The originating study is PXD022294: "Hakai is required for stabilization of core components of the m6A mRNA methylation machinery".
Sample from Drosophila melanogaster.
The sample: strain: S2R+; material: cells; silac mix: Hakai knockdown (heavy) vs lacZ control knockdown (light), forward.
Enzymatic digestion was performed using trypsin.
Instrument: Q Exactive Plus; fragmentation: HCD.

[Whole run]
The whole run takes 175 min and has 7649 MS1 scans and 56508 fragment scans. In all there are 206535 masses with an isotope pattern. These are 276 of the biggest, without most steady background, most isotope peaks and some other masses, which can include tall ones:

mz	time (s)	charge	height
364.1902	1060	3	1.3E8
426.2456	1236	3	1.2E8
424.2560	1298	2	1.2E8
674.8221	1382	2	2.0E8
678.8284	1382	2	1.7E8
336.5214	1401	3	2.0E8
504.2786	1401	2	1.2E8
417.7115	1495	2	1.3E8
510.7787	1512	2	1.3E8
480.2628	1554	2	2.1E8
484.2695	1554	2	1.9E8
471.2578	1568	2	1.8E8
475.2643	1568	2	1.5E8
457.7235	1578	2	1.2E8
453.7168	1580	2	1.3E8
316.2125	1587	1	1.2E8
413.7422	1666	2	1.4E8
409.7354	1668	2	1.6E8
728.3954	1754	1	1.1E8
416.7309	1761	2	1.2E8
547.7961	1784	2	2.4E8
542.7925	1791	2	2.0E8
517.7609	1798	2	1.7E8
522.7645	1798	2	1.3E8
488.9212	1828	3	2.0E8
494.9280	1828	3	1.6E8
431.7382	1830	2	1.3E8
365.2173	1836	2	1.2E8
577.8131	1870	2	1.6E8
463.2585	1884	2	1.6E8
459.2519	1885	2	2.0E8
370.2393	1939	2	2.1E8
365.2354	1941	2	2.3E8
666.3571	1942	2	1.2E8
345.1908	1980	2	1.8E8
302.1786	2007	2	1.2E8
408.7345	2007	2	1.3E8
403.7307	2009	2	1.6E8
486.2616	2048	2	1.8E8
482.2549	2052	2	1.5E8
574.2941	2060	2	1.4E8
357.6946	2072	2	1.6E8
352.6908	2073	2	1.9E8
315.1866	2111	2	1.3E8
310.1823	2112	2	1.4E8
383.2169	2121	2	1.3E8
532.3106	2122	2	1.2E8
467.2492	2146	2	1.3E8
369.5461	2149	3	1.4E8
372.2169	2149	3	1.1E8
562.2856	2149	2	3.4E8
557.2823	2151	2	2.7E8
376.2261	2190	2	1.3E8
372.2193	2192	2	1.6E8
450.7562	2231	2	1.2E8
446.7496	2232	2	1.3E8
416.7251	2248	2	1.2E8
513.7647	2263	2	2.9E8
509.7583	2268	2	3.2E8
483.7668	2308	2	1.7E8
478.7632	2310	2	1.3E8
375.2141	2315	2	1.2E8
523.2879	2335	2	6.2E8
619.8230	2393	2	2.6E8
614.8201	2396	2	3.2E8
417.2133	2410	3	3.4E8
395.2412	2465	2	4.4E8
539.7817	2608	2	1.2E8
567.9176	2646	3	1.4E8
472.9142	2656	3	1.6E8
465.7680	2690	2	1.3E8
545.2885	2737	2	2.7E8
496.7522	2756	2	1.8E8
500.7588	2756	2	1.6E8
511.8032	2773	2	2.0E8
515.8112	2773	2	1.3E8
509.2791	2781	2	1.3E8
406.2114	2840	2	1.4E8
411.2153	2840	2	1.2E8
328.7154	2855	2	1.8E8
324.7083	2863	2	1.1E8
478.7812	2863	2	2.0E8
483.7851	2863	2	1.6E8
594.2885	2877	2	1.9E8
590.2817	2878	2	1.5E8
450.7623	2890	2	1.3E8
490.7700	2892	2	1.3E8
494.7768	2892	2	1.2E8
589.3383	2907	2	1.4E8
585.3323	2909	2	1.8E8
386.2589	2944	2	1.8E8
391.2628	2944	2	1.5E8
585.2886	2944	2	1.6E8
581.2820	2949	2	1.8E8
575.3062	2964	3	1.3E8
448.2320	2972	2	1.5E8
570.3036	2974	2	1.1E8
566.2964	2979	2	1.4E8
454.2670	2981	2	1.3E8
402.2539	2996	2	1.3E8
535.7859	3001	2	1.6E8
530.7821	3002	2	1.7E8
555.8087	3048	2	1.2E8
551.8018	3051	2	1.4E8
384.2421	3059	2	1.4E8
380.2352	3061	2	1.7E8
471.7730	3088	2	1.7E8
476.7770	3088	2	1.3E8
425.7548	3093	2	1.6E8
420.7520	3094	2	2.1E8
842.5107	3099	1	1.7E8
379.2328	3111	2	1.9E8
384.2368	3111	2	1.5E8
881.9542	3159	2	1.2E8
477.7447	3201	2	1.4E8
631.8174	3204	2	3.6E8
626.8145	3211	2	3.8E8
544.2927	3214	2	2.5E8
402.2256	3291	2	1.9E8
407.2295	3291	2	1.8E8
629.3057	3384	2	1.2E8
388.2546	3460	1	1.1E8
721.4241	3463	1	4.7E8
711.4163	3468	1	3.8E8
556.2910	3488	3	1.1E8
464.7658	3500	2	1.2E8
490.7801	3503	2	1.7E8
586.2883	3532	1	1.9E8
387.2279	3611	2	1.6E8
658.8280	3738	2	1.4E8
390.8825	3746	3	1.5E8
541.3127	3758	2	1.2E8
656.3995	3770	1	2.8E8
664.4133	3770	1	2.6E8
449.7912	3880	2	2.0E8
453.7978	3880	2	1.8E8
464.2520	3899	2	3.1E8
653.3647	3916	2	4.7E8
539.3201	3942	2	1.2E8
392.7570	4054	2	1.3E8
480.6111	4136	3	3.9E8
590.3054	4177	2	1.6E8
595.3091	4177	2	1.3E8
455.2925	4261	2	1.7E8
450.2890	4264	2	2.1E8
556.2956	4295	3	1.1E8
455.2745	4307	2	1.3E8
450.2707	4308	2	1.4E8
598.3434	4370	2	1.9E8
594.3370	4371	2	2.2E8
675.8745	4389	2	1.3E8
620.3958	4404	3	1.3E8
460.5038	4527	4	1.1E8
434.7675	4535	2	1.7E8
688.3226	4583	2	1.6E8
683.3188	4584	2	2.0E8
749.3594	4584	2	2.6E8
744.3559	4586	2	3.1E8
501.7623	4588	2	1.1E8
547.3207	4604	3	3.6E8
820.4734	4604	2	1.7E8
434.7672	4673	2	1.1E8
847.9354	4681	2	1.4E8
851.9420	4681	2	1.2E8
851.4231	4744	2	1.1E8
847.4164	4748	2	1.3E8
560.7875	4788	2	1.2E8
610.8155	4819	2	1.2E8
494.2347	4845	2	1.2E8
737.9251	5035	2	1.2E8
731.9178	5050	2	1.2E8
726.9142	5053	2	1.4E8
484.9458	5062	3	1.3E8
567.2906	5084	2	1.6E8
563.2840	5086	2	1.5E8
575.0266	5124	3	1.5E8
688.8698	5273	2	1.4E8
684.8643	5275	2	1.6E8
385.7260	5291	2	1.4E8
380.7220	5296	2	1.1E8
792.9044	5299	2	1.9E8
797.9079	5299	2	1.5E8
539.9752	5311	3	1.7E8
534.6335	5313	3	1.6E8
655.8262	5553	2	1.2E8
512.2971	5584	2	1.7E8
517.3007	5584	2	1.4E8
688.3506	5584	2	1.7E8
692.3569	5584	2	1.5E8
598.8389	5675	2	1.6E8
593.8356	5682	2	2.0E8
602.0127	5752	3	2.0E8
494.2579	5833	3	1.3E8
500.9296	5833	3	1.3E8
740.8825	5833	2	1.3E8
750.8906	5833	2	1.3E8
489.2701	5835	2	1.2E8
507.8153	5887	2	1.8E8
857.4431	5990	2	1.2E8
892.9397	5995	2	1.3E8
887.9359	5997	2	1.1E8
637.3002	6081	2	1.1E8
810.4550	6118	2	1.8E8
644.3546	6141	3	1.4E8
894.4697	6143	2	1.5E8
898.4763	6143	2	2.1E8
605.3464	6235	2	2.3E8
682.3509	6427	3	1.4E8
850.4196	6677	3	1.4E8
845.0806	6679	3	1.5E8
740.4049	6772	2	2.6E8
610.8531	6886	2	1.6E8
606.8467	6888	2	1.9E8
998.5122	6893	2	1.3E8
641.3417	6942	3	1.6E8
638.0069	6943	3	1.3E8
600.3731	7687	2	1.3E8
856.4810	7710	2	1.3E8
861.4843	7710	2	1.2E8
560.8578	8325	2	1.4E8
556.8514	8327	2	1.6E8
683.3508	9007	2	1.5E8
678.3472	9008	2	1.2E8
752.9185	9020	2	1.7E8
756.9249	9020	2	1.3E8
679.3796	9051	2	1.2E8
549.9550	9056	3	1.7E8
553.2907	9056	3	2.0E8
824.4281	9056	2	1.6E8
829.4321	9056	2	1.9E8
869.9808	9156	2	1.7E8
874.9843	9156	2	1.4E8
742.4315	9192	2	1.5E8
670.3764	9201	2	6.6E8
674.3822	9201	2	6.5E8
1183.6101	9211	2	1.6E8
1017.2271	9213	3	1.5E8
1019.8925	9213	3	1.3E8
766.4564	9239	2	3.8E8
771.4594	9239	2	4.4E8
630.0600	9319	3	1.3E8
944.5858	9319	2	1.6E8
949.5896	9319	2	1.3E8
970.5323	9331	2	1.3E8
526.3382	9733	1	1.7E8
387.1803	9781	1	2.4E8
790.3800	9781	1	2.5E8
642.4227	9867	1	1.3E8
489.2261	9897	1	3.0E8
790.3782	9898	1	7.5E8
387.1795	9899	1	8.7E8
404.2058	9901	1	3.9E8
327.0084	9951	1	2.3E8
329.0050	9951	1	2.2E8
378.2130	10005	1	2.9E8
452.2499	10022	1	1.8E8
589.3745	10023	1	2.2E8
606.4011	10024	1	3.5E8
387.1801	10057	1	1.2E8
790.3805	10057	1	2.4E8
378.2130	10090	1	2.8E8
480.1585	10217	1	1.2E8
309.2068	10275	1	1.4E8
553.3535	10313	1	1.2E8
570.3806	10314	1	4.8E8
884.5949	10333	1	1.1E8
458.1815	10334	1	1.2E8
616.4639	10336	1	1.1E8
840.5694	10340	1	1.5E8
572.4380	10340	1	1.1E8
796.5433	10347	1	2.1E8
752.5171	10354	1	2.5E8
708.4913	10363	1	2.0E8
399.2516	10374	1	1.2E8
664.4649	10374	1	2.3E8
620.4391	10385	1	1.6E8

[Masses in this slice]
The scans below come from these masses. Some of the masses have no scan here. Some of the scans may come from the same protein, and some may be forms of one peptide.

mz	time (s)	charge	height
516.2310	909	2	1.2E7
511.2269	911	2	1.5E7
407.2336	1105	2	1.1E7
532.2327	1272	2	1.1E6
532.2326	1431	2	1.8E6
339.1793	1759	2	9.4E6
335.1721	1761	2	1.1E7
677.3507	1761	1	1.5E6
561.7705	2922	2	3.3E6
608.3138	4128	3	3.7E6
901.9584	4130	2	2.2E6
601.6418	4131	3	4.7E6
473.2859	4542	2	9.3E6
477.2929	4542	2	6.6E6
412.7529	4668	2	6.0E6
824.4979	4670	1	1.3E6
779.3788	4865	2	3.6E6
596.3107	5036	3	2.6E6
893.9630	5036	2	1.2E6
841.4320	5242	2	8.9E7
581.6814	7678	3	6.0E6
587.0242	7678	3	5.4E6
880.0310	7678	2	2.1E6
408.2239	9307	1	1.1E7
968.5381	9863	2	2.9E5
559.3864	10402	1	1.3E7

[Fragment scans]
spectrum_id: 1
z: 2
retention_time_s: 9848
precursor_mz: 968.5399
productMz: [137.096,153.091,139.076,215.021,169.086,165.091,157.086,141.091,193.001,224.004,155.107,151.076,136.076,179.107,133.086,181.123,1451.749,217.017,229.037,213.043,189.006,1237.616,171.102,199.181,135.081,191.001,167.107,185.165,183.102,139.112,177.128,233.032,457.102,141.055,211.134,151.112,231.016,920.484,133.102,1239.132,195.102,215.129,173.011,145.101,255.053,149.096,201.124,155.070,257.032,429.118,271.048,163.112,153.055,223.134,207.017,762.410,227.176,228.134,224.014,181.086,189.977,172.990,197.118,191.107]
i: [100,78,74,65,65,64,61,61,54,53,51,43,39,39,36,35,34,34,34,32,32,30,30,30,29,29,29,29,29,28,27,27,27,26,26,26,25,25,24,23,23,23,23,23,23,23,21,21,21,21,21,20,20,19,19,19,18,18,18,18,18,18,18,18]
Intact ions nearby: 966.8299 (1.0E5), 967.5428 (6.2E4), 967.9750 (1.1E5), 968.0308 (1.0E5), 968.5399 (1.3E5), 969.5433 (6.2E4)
Peak identities:
ion	m/z
y15+	1451.749
y10+	920.484
b2+	201.124
y8+	762.410
What it could be:
1) SLVALGFDLVASGGTATSLR at M+1	tentative
Source protein: Bifunctional purine biosynthesis protein ATIC (BEST:GH11240, Q9VC18), if the peptide is right

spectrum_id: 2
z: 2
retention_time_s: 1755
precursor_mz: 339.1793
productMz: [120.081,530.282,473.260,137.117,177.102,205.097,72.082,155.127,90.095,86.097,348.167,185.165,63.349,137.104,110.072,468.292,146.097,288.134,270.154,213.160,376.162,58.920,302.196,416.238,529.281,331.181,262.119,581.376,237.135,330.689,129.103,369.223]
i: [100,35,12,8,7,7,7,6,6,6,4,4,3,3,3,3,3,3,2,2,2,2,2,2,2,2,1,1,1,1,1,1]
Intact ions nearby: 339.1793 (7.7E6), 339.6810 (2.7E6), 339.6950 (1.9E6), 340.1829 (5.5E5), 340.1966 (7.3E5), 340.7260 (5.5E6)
Peak identities:
ion	m/z
immonium F	120.081
y6+	530.282
y5+	473.260
y1-H2O+	137.117
a2+	177.102
b2+	205.097
y1+	155.127
a5+	348.167
b5+	376.162
y2+	302.196
y4+	416.238
b3+	262.119
y5++	237.135
What it could be:
1) FGGGGFK(+8)	firm
Source protein: ATP-dependent RNA helicase p62 (Rm62, P19109)

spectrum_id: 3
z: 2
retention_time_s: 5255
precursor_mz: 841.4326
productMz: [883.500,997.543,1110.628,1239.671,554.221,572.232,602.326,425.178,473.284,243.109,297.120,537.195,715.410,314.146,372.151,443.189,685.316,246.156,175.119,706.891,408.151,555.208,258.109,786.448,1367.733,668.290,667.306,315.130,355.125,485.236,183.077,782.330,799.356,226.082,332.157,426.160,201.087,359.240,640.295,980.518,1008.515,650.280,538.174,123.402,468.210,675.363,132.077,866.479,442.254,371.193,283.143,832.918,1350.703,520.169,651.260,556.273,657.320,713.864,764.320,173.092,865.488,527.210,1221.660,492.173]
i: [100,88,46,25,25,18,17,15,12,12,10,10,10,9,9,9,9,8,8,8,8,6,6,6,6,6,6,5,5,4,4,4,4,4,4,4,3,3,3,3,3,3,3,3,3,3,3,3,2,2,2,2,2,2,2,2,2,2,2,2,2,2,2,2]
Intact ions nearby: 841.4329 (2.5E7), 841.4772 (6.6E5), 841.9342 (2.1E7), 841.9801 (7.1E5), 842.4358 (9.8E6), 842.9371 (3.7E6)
Peak identities:
ion	m/z
y8+	883.500
y9+	997.543
y10+	1110.628
y11+	1239.671
b5-H2O+	554.221
b5+	572.232
y5+	602.326
b4-H2O+	425.178
y4+	473.284
NQ internal	243.109
b3-H2O+	297.120
y6+	715.410
ANQ internal	314.146
NQE internal	372.151
b4+	443.189
b6+	685.316
y2+	246.156
y1+	175.119
b5-NH3+	555.208
QE internal	258.109
y7+	786.448
y12+	1367.733
b6-NH3+	668.290
b6-H2O+	667.306
b3+	315.130
NQEI internal	485.236
b2-H2O+	183.077
b7-NH3+	782.330
b7+	799.356
b4-NH3+	426.160
b2+	201.087
y3+	359.240
y9-NH3+	980.518
y12-H2O++	675.363
y8-NH3+	866.479
y8++	442.254
QEI internal	371.193
precursor-NH3++	832.918
y12-NH3+	1350.703
a6+	657.320
a2+	173.092
y8-H2O+	865.488
y11-H2O+	1221.660
What it could be:
1) EANQEINPALENLAR	firm
Source protein: ATP-dependent RNA helicase p62 (Rm62, P19109)

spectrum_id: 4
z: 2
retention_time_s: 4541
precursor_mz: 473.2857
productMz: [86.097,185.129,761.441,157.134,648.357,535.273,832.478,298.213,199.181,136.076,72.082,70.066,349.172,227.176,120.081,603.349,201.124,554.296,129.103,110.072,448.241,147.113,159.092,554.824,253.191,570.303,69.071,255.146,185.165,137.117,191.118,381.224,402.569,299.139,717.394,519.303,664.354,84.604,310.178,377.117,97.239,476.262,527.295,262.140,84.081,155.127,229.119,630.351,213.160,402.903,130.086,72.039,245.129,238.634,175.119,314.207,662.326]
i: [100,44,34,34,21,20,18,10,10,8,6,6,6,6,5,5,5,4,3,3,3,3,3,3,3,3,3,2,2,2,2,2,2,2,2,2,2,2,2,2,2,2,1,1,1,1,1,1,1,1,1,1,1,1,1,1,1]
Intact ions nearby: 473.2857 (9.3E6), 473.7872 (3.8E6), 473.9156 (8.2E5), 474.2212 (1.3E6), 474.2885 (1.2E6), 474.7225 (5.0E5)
Peak identities:
ion	m/z
immonium L/I	86.097
b2+	185.129
y7+	761.441
a2+	157.134
y6+	648.357
y5+	535.273
y8+	832.478
b3+	298.213
LL-CO internal	199.181
immonium V	72.082
y3+	349.172
LL internal	227.176
LS internal	201.124
y1-H2O+	129.103
y4+	448.241
y1+	147.113
y7++	381.224
y2+	262.140
immonium K-NH3	84.081
y6-H2O+	630.351
y1-NH3+	130.086
LLS internal	314.207
What it could be:
1) IALLSVSDK	firm
Source protein: Bifunctional purine biosynthesis protein ATIC (BEST:GH11240, Q9VC18)

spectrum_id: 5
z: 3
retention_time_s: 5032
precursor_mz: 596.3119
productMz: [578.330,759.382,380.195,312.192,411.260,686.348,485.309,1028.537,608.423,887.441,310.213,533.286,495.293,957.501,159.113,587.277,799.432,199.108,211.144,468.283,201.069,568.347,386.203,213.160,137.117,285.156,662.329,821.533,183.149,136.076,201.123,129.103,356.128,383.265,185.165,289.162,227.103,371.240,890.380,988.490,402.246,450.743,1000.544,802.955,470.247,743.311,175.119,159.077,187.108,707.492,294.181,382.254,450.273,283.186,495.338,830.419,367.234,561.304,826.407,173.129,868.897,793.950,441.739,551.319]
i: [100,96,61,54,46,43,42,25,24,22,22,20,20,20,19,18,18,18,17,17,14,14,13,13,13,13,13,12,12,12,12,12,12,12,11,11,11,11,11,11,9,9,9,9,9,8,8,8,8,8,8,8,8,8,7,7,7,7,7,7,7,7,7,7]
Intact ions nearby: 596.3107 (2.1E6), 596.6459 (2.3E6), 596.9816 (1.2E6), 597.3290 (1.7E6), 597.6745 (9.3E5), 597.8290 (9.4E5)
Peak identities:
ion	m/z
y7+	759.382
y7++	380.195
b6+	686.348
b10+	1028.537
y9+	887.441
y5+	533.286
b9+	957.501
b7+	799.432
y6+	662.329
y3+	289.162
y10+	988.490
y4+	402.246
b8++	450.743
a10+	1000.544
b9-H2O++	470.247
y1+	175.119
y8+	830.419
b8-H2O++	441.739
What it could be:
1) VRDVSEITGAPEMLGGR	firm
Source protein: Bifunctional purine biosynthesis protein ATIC (BEST:GH11240, Q9VC18)

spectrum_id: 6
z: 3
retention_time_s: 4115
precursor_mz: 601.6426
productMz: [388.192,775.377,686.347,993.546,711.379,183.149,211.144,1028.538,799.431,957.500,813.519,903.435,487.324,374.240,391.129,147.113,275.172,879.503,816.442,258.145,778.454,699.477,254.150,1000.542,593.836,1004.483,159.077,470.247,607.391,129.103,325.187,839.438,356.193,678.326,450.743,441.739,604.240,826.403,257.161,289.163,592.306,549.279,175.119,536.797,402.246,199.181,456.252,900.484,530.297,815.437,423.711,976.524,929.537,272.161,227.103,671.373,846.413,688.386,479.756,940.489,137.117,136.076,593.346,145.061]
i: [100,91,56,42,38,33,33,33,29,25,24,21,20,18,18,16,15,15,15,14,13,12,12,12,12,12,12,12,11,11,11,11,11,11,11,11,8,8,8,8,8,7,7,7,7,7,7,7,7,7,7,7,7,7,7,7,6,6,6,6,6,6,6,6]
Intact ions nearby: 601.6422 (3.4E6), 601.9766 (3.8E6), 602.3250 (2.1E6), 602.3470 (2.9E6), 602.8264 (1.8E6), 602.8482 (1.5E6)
Against scan 5, this peptide measures about 15.99 Da heavier. Shared peaks include that scan's b6+, b7+, b8++, b9+, b10+, y1+, y3+ and y4+. Moved by the same mass, divided by the ion's charge: that scan's y5+ to 549.279, y6+ to 678.326, y7+ to 775.377, y7++ to 388.192, y8+ to 846.413.
Peak identities:
ion	m/z
y7++	388.192
y7+	775.377
b6+	686.347
y7-CH4SO+	711.379
b10+	1028.538
b7+	799.431
b9+	957.500
y9+	903.435
ITG-H2O internal	254.150
a10+	1000.542
y10+	1004.483
TG internal	159.077
b9-H2O++	470.247
y9-CH4SO+	839.438
y7-CH4SO++	356.193
y6+	678.326
b8++	450.743
b8-H2O++	441.739
y3+	289.163
y5+	549.279
y1+	175.119
y4+	402.246
b8+	900.484
y8++	423.711
ITG internal	272.161
PE internal	227.103
y8+	846.413
y10-CH4SO+	940.489
What it could be:
1) VRDVSEITGAPEM(ox)LGGR	firm
Source protein: Bifunctional purine biosynthesis protein ATIC (BEST:GH11240, Q9VC18)

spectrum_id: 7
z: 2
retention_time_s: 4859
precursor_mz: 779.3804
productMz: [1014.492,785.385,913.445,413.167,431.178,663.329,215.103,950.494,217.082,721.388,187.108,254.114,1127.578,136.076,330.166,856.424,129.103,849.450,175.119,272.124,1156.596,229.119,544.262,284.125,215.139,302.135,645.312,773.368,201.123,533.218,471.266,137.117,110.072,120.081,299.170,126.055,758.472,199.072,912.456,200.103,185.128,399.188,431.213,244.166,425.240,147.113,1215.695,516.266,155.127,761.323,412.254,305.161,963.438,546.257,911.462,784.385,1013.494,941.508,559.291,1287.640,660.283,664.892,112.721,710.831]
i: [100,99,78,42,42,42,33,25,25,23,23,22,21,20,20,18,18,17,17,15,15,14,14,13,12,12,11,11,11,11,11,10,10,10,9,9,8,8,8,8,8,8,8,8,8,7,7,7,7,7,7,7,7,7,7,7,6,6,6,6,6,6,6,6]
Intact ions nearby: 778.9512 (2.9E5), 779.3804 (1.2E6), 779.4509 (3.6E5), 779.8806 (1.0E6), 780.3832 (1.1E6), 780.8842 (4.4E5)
Peak identities:
ion	m/z
y10+	1014.492
y7+	785.385
y9+	913.445
b4-H2O+	413.167
b4+	431.178
y13-H2O++	663.329
b2+	215.103
y10-CH4SO+	950.494
SE internal	217.082
y7-CH4SO+	721.388
a2+	187.108
y11+	1127.578
SEI internal	330.166
y8+	856.424
y9-CH4SO+	849.450
b5+	544.262
b3-H2O+	284.125
IT internal	215.139
b3+	302.135
b6+	645.312
b8+	773.368
y3+	299.170
SE-H2O internal	199.072
y1+	185.128
SEIT internal	431.213
a5+	516.266
y4+	412.254
y5+	559.291
What it could be:
1) DVSEITGAPEM(ox)LGGR(+10)	firm
Source protein: Bifunctional purine biosynthesis protein ATIC (BEST:GH11240, Q9VC18)

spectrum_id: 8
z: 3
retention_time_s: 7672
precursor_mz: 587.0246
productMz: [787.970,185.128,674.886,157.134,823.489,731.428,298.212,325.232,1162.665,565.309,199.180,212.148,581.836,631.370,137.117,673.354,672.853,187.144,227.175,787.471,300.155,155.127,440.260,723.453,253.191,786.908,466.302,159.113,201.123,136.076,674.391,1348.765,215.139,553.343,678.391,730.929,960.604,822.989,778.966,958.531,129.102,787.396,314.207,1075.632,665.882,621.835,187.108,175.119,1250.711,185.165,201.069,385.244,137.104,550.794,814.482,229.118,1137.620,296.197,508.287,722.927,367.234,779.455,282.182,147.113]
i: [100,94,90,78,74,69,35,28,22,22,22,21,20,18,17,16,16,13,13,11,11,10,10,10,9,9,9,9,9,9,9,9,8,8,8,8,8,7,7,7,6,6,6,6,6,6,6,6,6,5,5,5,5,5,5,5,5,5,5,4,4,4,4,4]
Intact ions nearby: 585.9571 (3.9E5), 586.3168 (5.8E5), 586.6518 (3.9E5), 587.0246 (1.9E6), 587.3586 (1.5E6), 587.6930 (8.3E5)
Against scan 4, this peptide measures about 813.50 Da heavier. Recurring here: that scan's b2+ and b3+. Shifted by that mass, divided by the ion's charge: that scan's y1+ to 960.604 (y9+ here), y2+ to 1075.632 (y10+ here), y3+ to 1162.665 (y11+ here), y5+ to 1348.765 (y13+ here), y7++ to 787.970 (y15++ here).
Peak identities:
ion	m/z
y15++	787.970
b2+	185.128
y13++	674.886
a2+	157.134
y16++	823.489
y14++	731.428
b3+	298.212
y3+	325.232
y11+	1162.665
LL-CO internal	199.180
y2+	212.148
y11++	581.836
y12++	631.370
y1-H2O+	137.117
LL internal	227.175
y1+	155.127
y4+	440.260
y7+	723.453
SV-CO internal	159.113
LS internal	201.123
y13+	1348.765
y5+	553.343
y9+	960.604
y15-H2O++	778.966
LLS internal	314.207
y10+	1075.632
y13-H2O++	665.882
SV internal	187.108
ALLS internal	385.244
y16-H2O++	814.482
LD internal	229.118
LLS-H2O internal	296.197
y15-NH3++	779.455
What it could be:
1) IALLSVSDK(+8)TGLLDLGK(+8)	firm
Source protein: Bifunctional purine biosynthesis protein ATIC (BEST:GH11240, Q9VC18)

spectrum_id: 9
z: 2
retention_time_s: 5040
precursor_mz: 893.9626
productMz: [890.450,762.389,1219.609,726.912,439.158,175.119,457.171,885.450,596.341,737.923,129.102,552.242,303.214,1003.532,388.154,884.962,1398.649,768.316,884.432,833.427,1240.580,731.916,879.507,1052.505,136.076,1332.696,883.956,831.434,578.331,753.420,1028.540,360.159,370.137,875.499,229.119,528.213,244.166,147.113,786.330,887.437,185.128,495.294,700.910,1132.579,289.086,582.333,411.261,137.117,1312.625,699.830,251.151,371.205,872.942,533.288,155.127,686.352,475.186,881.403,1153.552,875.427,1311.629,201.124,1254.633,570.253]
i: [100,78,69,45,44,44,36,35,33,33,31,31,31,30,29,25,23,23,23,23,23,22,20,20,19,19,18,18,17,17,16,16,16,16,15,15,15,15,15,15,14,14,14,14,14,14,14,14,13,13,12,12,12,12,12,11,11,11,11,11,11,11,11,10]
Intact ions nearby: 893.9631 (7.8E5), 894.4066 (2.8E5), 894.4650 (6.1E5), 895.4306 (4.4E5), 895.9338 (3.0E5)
The same neutral mass as scan 5, at another charge and at about the same time. Shared peaks include scan 5's b6+, b10+, y1+, y5+ and y9+.
Peak identities:
ion	m/z
y1+	175.119
precursor-NH3++	885.450
precursor-H2O++	884.962
b10+	1028.540
y9+	887.437
b3+	371.205
y5+	533.288
b6+	686.352
b12+	1254.633
What it could be:
1) VRDVSEITGAPEMLGGR	good
Source protein: Bifunctional purine biosynthesis protein ATIC (BEST:GH11240, Q9VC18)

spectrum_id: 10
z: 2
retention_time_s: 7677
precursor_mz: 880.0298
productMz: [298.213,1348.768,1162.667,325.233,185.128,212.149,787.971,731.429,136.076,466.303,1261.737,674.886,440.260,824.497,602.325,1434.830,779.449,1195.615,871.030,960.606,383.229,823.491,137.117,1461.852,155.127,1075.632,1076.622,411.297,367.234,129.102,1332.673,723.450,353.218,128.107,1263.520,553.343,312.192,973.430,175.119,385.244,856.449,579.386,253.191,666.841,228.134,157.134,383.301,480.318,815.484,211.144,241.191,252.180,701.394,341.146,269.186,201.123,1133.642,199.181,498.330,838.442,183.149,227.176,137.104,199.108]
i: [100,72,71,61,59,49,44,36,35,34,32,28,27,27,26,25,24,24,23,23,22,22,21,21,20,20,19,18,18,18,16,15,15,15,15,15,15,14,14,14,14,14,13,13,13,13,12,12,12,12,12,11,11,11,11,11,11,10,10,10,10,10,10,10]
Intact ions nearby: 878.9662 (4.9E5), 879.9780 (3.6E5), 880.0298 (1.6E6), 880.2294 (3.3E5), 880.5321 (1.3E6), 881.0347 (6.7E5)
The same neutral mass as scan 8, at another charge and at about the same time. Shared peaks include scan 8's y9+, y10+, y11+, y13+, y13++, y14++, y15++ and y16++.
Peak identities:
ion	m/z
b3+	298.213
y13+	1348.768
y11+	1162.667
y3+	325.233
b2+	185.128
y2+	212.149
y15++	787.971
y14++	731.429
y12+	1261.737
y13++	674.886
y4+	440.260
y8+	824.497
b14+	1434.830
precursor-H2O++	871.030
y9+	960.606
y16++	823.491
y1-H2O+	137.117
y14+	1461.852
y1+	155.127
y10+	1075.632
b4+	411.297
y7+	723.450
y5+	553.343
ALLS internal	385.244
b6-H2O+	579.386
a2+	157.134
a4+	383.301
b5-H2O+	480.318
LS internal	201.123
LL-CO internal	199.181
b5+	498.330
LL internal	227.176
What it could be:
1) IALLSVSDK(+8)TGLLDLGK(+8)	firm
Source protein: Bifunctional purine biosynthesis protein ATIC (BEST:GH11240, Q9VC18)

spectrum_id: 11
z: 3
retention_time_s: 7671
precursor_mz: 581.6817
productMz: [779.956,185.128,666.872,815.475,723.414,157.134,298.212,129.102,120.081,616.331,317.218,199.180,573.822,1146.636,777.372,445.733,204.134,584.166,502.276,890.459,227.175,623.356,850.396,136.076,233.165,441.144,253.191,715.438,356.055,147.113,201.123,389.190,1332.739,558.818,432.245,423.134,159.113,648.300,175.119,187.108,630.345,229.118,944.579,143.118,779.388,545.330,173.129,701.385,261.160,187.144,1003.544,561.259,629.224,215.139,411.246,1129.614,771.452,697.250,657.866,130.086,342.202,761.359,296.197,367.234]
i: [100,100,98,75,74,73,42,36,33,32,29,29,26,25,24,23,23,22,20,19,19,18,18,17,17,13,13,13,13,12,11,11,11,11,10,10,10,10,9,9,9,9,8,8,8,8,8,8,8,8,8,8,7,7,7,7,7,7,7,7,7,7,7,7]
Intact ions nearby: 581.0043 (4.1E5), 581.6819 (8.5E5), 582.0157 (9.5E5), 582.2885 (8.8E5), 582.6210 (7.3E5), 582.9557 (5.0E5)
Relative to scan 10, the neutral mass is about 16.02 Da lighter. Recurring here: scan 10's b2+ and b3+. Shifted by that mass, divided by the ion's charge: scan 10's y9+ to 944.579, y11+ to 1146.636, y13+ to 1332.739, y13++ to 666.872, y14++ to 723.414.
Peak identities:
ion	m/z
y15++	779.956
b2+	185.128
y13++	666.872
y16++	815.475
y14++	723.414
a2+	157.134
b3+	298.212
y1-H2O+	129.102
y3+	317.218
LL-CO internal	199.180
y11++	573.822
y11+	1146.636
y2+	204.134
LL internal	227.175
y12++	623.356
y7+	715.438
y1+	147.113
LS internal	201.123
y13+	1332.739
y4+	432.245
y3++	159.113
y2-NH3+	187.108
LD internal	229.118
y9+	944.579
y5+	545.330
LS-CO internal	173.129
y11-NH3+	1129.614
y13-H2O++	657.866
y1-NH3+	130.086
LLD internal	342.202
What it could be:
1) IALLSVSDKTGLLDLGK	firm
Source protein: Bifunctional purine biosynthesis protein ATIC (BEST:GH11240, Q9VC18)

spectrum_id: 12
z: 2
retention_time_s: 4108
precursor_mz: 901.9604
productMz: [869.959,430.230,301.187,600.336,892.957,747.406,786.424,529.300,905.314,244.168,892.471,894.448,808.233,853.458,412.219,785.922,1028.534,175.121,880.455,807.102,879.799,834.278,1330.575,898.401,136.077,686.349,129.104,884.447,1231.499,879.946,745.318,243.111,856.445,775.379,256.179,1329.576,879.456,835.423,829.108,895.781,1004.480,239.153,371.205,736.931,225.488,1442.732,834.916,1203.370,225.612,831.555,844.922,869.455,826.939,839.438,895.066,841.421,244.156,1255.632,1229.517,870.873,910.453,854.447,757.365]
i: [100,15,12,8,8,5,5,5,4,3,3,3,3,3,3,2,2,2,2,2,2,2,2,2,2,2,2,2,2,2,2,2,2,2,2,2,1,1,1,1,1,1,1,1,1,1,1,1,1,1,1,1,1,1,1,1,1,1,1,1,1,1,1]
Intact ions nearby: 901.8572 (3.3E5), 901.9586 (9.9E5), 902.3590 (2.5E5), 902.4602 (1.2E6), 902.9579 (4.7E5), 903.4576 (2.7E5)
Same neutral mass as scan 6, at another charge and at about the same time. Recurring here: scan 6's b6+, b10+, y1+, y7+ and y10+.
Peak identities:
ion	m/z
precursor-CH4SO++	869.959
precursor-H2O++	892.957
b10+	1028.534
y1+	175.121
b6+	686.349
y7+	775.379
b2+	256.179
y10+	1004.480
b2-NH3+	239.153
b3+	371.205
y9-CH4SO+	839.438
y7-H2O+	757.365
What it could be:
1) VRDVSEITGAPEM(ox)LGGR	good
Source protein: Bifunctional purine biosynthesis protein ATIC (BEST:GH11240, Q9VC18)

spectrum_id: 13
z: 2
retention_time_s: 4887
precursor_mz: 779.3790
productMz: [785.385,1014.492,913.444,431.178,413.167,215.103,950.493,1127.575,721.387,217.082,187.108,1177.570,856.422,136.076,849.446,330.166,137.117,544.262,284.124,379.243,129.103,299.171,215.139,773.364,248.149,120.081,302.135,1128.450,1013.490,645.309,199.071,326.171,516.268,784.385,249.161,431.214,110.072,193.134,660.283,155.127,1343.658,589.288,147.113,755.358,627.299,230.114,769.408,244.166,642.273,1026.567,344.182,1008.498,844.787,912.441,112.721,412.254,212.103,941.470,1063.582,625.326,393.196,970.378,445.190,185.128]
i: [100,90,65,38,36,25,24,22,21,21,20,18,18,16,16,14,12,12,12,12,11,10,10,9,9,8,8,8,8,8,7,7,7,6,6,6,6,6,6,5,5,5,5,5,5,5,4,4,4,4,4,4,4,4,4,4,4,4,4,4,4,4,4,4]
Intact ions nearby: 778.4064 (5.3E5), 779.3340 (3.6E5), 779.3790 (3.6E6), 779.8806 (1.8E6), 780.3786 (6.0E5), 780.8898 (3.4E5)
Same precursor as scan 7 and at about the same time. Recurring here: that scan's y1+, y3+, y4+, y7+, y8+, y9+, y10+ and y11+.
Peak identities:
ion	m/z
y7+	785.385
y10+	1014.492
y9+	913.444
b4+	431.178
b4-H2O+	413.167
b2+	215.103
y10-CH4SO+	950.493
y11+	1127.575
y7-CH4SO+	721.387
SE internal	217.082
a2+	187.108
y8+	856.422
y9-CH4SO+	849.446
SEI internal	330.166
b5+	544.262
b3-H2O+	284.124
y3+	299.171
IT internal	215.139
b8+	773.364
b3+	302.135
b6+	645.309
SE-H2O internal	199.071
EIT-H2O internal	326.171
a5+	516.268
SEIT internal	431.214
y13+	1343.658
b8-H2O+	755.358
b6-H2O+	627.299
TGA internal	230.114
EIT internal	344.182
y4+	412.254
TGA-H2O internal	212.103
y11-CH4SO+	1063.582
y7++	393.196
y1+	185.128
What it could be:
1) DVSEITGAPEM(ox)LGGR(+10)	firm
Source protein: Bifunctional purine biosynthesis protein ATIC (BEST:GH11240, Q9VC18)

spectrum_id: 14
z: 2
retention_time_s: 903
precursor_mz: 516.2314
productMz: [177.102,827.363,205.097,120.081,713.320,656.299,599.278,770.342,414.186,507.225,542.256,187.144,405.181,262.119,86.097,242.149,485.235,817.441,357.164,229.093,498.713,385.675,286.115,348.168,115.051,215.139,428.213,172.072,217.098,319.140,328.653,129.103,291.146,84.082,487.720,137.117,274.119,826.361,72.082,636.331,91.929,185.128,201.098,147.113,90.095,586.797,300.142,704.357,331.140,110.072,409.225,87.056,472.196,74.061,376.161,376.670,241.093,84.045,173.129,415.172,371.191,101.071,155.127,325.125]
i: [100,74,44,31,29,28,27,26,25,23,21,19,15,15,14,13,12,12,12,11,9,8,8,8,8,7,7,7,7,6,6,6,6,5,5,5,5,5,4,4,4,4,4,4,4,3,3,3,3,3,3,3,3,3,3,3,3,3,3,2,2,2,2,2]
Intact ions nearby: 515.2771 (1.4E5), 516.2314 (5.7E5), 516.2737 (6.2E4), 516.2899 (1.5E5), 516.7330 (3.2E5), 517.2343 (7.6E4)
Peak identities:
ion	m/z
a2+	177.102
y11+	827.363
b2+	205.097
immonium F	120.081
y9+	713.320
y8+	656.299
y7+	599.278
y10+	770.342
y11++	414.186
precursor-H2O++	507.225
y6+	542.256
y11-H2O++	405.181
b3+	262.119
y2+	242.149
y5+	485.235
y9++	357.164
GGGG internal	229.093
y10++	385.675
a5+	348.168
GG internal	115.051
y4+	428.213
GGG internal	172.072
b4+	319.140
y8++	328.653
a4+	291.146
y12++	487.720
y1+	185.128
y7++	300.142
GG-CO internal	87.056
b7-H2O+	472.196
b5+	376.161
y10-H2O++	376.670
immonium E-H2O	84.045
b6-H2O+	415.172
y3+	371.191
What it could be:
1) GFGGGGGGGGEGR(+10)	firm
Source protein: ATP-dependent RNA helicase p62 (Rm62, P19109)

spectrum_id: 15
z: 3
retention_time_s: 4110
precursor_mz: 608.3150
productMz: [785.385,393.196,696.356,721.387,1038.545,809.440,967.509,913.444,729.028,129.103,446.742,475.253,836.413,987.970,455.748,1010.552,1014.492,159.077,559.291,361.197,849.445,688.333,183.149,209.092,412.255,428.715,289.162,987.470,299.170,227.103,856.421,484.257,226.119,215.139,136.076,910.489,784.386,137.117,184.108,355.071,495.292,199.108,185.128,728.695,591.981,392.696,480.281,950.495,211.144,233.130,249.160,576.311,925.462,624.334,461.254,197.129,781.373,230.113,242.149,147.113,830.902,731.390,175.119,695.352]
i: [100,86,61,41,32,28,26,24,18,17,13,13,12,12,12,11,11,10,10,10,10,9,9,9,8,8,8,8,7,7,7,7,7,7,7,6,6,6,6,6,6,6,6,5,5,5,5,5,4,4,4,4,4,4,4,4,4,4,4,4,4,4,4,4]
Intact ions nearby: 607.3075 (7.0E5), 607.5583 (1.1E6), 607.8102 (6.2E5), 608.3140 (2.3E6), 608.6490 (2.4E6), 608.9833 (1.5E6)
Against scan 7, the neutral mass is about 265.18 Da heavier. The peaks in common include that scan's y1+, y3+, y4+, y5+, y7+, y8+, y9+ and y10+. Moved by the same mass: that scan's b2+ to 480.281 (b4+ here), b4+ to 696.356 (b6+ here), b5+ to 809.440 (b7+ here), b6+ to 910.489 (b8+ here), b8+ to 1038.545 (b10+ here).
Peak identities:
ion	m/z
y7+	785.385
y7++	393.196
b6+	696.356
y7-CH4SO+	721.387
b10+	1038.545
b7+	809.440
b9+	967.509
y9+	913.444
b8-H2O++	446.742
b9-H2O++	475.253
b8++	455.748
a10+	1010.552
y10+	1014.492
TG internal	159.077
y5+	559.291
y7-CH4SO++	361.197
y9-CH4SO+	849.445
y6+	688.333
PE-H2O internal	209.092
y4+	412.255
y8++	428.715
y3+	299.170
PE internal	227.103
y8+	856.421
b9++	484.257
GAP internal	226.119
IT internal	215.139
b8+	910.489
y5-CH4SO+	495.292
PE-CO internal	199.108
y1+	185.128
b4+	480.281
y10-CH4SO+	950.495
b2-NH3+	249.160
y6-CH4SO+	624.334
IT-H2O internal	197.129
TGA internal	230.113
y2+	242.149
What it could be:
1) VR(+10)DVSEITGAPEM(ox)LGGR(+10)	firm
Source protein: Bifunctional purine biosynthesis protein ATIC (BEST:GH11240, Q9VC18)

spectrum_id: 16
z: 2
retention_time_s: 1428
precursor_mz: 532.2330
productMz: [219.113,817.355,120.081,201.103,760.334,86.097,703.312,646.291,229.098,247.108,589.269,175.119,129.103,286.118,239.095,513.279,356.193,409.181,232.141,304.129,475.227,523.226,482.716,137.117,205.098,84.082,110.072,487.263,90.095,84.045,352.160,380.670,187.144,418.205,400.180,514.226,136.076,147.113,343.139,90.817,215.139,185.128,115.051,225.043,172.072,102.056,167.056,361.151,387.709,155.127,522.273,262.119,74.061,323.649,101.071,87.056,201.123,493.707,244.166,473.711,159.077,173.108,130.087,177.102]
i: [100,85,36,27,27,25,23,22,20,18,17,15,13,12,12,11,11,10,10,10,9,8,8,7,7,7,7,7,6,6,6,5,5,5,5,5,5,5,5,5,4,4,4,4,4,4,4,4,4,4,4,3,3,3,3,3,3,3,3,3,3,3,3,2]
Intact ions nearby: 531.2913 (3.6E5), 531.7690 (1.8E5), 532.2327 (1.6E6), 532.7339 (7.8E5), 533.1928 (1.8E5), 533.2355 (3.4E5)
Peak identities:
ion	m/z
a2+	219.113
y11+	817.355
immonium F	120.081
y10+	760.334
y9+	703.312
y8+	646.291
b2-H2O+	229.098
b2+	247.108
y7+	589.269
y1+	175.119
b3-H2O+	286.118
y11++	409.181
y2+	232.141
b3+	304.129
y5+	475.227
precursor-H2O++	523.226
y12++	482.716
FG internal	205.098
immonium E-H2O	84.045
y9++	352.160
y10++	380.670
y4+	418.205
y11-H2O++	400.180
b4-H2O+	343.139
GG internal	115.051
GGG internal	172.072
immonium E	102.056
b4+	361.151
FGG internal	262.119
y8++	323.649
GG-CO internal	87.056
y12-H2O++	473.711
FG-CO internal	177.102
What it could be:
1) (ac)-GFGGGGGGGGEGR	tentative
Source protein: ATP-dependent RNA helicase p62 (Rm62, P19109), if the peptide is right

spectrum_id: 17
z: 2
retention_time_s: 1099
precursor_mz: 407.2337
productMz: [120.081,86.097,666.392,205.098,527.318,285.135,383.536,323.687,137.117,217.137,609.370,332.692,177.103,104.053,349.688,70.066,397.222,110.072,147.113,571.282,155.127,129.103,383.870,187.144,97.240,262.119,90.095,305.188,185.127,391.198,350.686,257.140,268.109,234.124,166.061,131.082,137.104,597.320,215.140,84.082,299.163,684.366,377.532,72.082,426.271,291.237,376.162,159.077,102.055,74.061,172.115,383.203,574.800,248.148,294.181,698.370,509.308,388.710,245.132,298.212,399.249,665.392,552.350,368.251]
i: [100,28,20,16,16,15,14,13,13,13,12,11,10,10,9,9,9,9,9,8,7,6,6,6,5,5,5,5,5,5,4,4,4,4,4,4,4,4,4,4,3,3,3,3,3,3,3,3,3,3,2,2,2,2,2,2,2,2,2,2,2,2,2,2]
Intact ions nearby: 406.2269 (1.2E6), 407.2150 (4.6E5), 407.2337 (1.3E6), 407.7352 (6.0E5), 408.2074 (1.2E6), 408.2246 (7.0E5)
Relative to scan 2, the neutral mass is about 136.11 Da heavier. The peaks in common include scan 2's b2+, b3+, b5+ and y1+. Shifted by that mass, divided by the ion's charge: that scan's y4+ to 552.350 (y5+ here), y5+ to 609.370 (y6+ here), y5++ to 305.188 (y6++ here), y6+ to 666.392 (y7+ here).
Peak identities:
ion	m/z
immonium F	120.081
y7+	666.392
b2+	205.098
y1-H2O+	137.117
y6+	609.370
a2+	177.103
y1+	155.127
b3+	262.119
y6++	305.188
a3+	234.124
y2+	291.237
b5+	376.162
y5+	552.350
What it could be:
1) FGGGGFK(+8)K(+8)	firm
Source protein: ATP-dependent RNA helicase p62 (Rm62, P19109)

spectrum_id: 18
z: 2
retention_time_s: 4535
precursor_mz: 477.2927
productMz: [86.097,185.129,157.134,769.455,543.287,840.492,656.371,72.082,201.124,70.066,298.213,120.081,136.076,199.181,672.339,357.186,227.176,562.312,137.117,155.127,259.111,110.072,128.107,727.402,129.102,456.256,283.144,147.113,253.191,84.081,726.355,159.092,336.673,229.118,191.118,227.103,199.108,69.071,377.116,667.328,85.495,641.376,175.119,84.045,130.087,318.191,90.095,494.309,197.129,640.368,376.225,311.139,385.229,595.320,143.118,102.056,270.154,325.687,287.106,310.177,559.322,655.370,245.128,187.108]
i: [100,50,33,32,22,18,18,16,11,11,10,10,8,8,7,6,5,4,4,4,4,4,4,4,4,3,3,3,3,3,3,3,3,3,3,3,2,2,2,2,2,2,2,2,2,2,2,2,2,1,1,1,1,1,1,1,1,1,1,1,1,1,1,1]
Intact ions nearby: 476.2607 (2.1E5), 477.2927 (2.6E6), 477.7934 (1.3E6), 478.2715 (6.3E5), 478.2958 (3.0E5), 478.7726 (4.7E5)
Relative to scan 4, this peptide measures about 8.01 Da heavier. Recurring here: that scan's b2+ and b3+. Shifted by that mass: scan 4's y1+ to 155.127, y2+ to 270.154, y3+ to 357.186, y4+ to 456.256, y5+ to 543.287.
Peak identities:
ion	m/z
immonium L/I	86.097
b2+	185.129
a2+	157.134
y7+	769.455
y5+	543.287
y8+	840.492
y6+	656.371
immonium V	72.082
LS internal	201.124
b3+	298.213
LL-CO internal	199.181
y3+	357.186
LL internal	227.176
y1-H2O+	137.117
y1+	155.127
y4+	456.256
y7-H2O++	376.225
y7++	385.229
y2+	270.154
SV internal	187.108
What it could be:
1) IALLSVSDK(+8)	firm
Source protein: Bifunctional purine biosynthesis protein ATIC (BEST:GH11240, Q9VC18)

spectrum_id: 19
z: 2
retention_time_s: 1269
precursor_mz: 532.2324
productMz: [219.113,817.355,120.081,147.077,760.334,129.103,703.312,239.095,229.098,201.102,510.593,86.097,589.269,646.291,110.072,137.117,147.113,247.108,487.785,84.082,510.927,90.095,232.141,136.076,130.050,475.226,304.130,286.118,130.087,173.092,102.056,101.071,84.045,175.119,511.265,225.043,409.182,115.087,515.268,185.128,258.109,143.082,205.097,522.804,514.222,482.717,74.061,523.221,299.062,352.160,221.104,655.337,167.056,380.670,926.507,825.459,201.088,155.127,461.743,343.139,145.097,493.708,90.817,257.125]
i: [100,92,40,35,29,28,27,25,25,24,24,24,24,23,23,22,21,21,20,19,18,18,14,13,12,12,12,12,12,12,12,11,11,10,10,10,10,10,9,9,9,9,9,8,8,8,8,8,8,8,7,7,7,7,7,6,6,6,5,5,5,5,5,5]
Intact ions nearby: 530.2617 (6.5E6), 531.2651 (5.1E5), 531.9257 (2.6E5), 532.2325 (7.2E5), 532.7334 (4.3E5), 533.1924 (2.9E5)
Peak identities:
ion	m/z
a2+	219.113
y11+	817.355
immonium F	120.081
y10+	760.334
y9+	703.312
b2-H2O+	229.098
y7+	589.269
y8+	646.291
b2+	247.108
y2+	232.141
y5+	475.226
b3+	304.130
b3-H2O+	286.118
immonium E	102.056
immonium E-H2O	84.045
y1+	175.119
y11++	409.182
FG internal	205.097
y12++	482.717
precursor-H2O++	523.221
y9++	352.160
y10++	380.670
b4-H2O+	343.139
What it could be:
1) (ac)-GFGGGGGGGGEGR	fair
Source protein: ATP-dependent RNA helicase p62 (Rm62, P19109), if the peptide is right

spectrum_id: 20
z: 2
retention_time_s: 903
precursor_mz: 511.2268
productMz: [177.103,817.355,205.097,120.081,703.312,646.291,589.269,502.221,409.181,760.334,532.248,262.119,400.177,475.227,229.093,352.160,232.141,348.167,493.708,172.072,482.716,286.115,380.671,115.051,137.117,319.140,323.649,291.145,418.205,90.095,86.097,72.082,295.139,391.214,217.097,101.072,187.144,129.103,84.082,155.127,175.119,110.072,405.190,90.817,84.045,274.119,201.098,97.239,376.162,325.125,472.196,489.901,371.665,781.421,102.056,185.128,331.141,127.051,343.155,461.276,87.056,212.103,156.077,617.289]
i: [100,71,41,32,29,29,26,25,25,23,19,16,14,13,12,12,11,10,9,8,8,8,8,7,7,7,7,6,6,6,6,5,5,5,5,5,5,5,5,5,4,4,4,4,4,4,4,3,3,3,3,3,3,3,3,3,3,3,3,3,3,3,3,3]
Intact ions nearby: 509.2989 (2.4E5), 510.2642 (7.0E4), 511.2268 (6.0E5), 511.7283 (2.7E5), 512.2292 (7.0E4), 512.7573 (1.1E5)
Relative to scan 14, this peptide measures about 10.01 Da lighter. Recurring here: that scan's b2+, b3+, b4+ and b5+. Moved by the same mass: that scan's y1+ to 175.119, y2+ to 232.141, y4+ to 418.205, y5+ to 475.227, y6+ to 532.248.
Peak identities:
ion	m/z
a2+	177.103
y11+	817.355
b2+	205.097
immonium F	120.081
y9+	703.312
y8+	646.291
y7+	589.269
precursor-H2O++	502.221
y11++	409.181
y10+	760.334
y6+	532.248
b3+	262.119
y11-H2O++	400.177
y5+	475.227
GGGG internal	229.093
y9++	352.160
y2+	232.141
a5+	348.167
GGG internal	172.072
y12++	482.716
y10++	380.671
GG internal	115.051
b4+	319.140
y8++	323.649
a4+	291.145
y4+	418.205
y7++	295.139
y1+	175.119
immonium E-H2O	84.045
b5+	376.162
b7-H2O+	472.196
y10-H2O++	371.665
immonium E	102.056
y9-H2O++	343.155
GG-CO internal	87.056
What it could be:
1) GFGGGGGGGGEGR	firm
Source protein: ATP-dependent RNA helicase p62 (Rm62, P19109)

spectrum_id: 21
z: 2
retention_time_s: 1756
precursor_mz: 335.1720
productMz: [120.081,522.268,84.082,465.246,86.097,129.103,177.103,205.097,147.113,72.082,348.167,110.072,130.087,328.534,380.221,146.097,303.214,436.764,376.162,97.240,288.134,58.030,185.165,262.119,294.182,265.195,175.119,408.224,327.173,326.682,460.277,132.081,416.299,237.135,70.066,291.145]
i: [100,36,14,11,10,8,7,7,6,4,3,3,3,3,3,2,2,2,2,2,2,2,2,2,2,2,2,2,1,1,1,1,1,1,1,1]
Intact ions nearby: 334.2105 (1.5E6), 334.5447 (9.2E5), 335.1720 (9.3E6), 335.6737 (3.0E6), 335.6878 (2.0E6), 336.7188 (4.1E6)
Compared with scan 2, this peptide measures about 8.01 Da lighter. Recurring here: that scan's b2+, b3+ and b5+. Moved by the same mass: scan 2's y1+ to 147.113, y2+ to 294.182, y4+ to 408.224, y5+ to 465.246, y6+ to 522.268.
Peak identities:
ion	m/z
immonium F	120.081
y6+	522.268
immonium K-NH3	84.082
y5+	465.246
y1-H2O+	129.103
a2+	177.103
b2+	205.097
y1+	147.113
a5+	348.167
y1-NH3+	130.087
b5+	376.162
b3+	262.119
y2+	294.182
y4+	408.224
What it could be:
1) FGGGGFK	firm
Source protein: ATP-dependent RNA helicase p62 (Rm62, P19109)

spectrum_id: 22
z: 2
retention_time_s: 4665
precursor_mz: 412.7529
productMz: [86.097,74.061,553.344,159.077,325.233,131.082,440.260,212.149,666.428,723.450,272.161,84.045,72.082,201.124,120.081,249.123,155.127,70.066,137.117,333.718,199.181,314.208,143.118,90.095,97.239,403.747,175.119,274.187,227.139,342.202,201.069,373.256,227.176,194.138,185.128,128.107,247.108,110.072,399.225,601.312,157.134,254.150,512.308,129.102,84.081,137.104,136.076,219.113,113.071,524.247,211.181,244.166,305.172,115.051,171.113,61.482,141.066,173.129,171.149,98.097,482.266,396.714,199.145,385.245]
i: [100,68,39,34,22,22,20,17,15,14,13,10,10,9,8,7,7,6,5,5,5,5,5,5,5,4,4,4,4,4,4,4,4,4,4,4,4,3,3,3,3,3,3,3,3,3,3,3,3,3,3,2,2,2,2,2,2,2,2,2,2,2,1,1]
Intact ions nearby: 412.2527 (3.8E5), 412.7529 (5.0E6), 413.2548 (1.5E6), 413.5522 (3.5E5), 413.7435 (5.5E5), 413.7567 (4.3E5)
Compared with scan 10, the neutral mass is about 934.55 Da lighter. Recurring here: scan 10's y1+, y2+, y3+, y4+, y5+ and y7+.
Peak identities:
ion	m/z
immonium L/I	86.097
a1+	74.061
y5+	553.344
b2+	159.077
y3+	325.233
a2+	131.082
y4+	440.260
y2+	212.149
y6+	666.428
y7+	723.450
b3+	272.161
y1+	155.127
y1-H2O+	137.117
y6++	333.718
LL-CO internal	199.181
GL-CO internal	143.118
precursor-H2O++	403.747
LLD internal	342.202
LL internal	227.176
y2-H2O+	194.138
GLLD internal	399.225
b3-H2O+	254.150
a3+	244.166
GL internal	171.113
b2-H2O+	141.066
b5-H2O+	482.266
b4+	385.245
What it could be:
1) TGLLDLGK(+8)	firm
Source protein: Bifunctional purine biosynthesis protein ATIC (BEST:GH11240, Q9VC18)

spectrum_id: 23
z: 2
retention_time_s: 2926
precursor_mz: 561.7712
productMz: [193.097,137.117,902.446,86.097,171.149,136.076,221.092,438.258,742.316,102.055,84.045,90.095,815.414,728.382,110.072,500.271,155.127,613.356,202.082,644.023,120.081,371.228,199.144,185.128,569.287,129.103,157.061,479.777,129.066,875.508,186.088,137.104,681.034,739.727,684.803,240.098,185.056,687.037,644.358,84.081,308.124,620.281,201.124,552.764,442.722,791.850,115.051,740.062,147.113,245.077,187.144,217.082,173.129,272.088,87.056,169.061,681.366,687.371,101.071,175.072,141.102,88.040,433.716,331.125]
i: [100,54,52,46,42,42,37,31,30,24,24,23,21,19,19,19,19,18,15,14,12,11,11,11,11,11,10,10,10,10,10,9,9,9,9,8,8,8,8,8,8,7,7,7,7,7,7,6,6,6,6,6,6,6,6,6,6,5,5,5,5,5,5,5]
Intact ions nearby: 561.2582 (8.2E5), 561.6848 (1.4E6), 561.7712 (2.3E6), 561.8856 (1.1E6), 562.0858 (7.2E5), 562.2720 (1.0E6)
Peak identities: -
What it could be: no reliable match

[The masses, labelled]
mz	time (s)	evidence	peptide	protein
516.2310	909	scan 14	GFGGGGGGGGEGR(+10)	Rm62
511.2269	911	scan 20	GFGGGGGGGGEGR	Rm62
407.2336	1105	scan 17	FGGGGFK(+8)K(+8)	Rm62
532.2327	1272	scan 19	(ac)-GFGGGGGGGGEGR (uncertain)	Rm62, if the peptide is right
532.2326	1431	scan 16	(ac)-GFGGGGGGGGEGR (uncertain)	Rm62, if the peptide is right
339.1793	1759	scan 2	FGGGGFK(+8)	Rm62
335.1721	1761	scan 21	FGGGGFK	Rm62
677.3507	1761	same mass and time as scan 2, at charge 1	FGGGGFK(+8)	Rm62
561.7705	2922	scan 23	unassigned	-
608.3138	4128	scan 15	VR(+10)DVSEITGAPEM(ox)LGGR(+10)	Bifunctional purine biosynthesis protein ATIC (Q9VC18)
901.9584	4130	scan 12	VRDVSEITGAPEM(ox)LGGR	Bifunctional purine biosynthesis protein ATIC (Q9VC18)
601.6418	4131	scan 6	VRDVSEITGAPEM(ox)LGGR	Bifunctional purine biosynthesis protein ATIC (Q9VC18)
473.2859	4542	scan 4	IALLSVSDK	Bifunctional purine biosynthesis protein ATIC (Q9VC18)
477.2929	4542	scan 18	IALLSVSDK(+8)	Bifunctional purine biosynthesis protein ATIC (Q9VC18)
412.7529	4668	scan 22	TGLLDLGK(+8)	Bifunctional purine biosynthesis protein ATIC (Q9VC18)
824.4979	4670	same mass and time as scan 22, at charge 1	TGLLDLGK(+8)	Bifunctional purine biosynthesis protein ATIC (Q9VC18)
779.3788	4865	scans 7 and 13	DVSEITGAPEM(ox)LGGR(+10)	Bifunctional purine biosynthesis protein ATIC (Q9VC18)
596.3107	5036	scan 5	VRDVSEITGAPEMLGGR	Bifunctional purine biosynthesis protein ATIC (Q9VC18)
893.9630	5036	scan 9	VRDVSEITGAPEMLGGR	Bifunctional purine biosynthesis protein ATIC (Q9VC18)
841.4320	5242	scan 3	EANQEINPALENLAR	Rm62
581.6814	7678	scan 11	IALLSVSDKTGLLDLGK	Bifunctional purine biosynthesis protein ATIC (Q9VC18)
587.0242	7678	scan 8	IALLSVSDK(+8)TGLLDLGK(+8)	Bifunctional purine biosynthesis protein ATIC (Q9VC18)
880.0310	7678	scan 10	IALLSVSDK(+8)TGLLDLGK(+8)	Bifunctional purine biosynthesis protein ATIC (Q9VC18)
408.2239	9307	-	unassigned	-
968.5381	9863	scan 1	SLVALGFDLVASGGTATSLR at M+1 (only a guess)	Bifunctional purine biosynthesis protein ATIC (Q9VC18), if the peptide is right
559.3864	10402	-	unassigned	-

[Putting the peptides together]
- Scans 2, 3, 14, 17, 20 and 21: 4 peptides of ATP-dependent RNA helicase p62 (Rm62, P19109). These scans cover residues 651-665, 687-694 and 702-714 of its 719 residues. Scans 16 and 19 may belong here too.
- Scans 4, 5, 6, 7, 8, 9, 10, 11, 12, 13, 15, 18 and 22: 5 peptides of Bifunctional purine biosynthesis protein ATIC (BEST:GH11240, Q9VC18). These scans cover residues 6-22 and 48-64 of its 590 residues. Scan 1 may belong here too.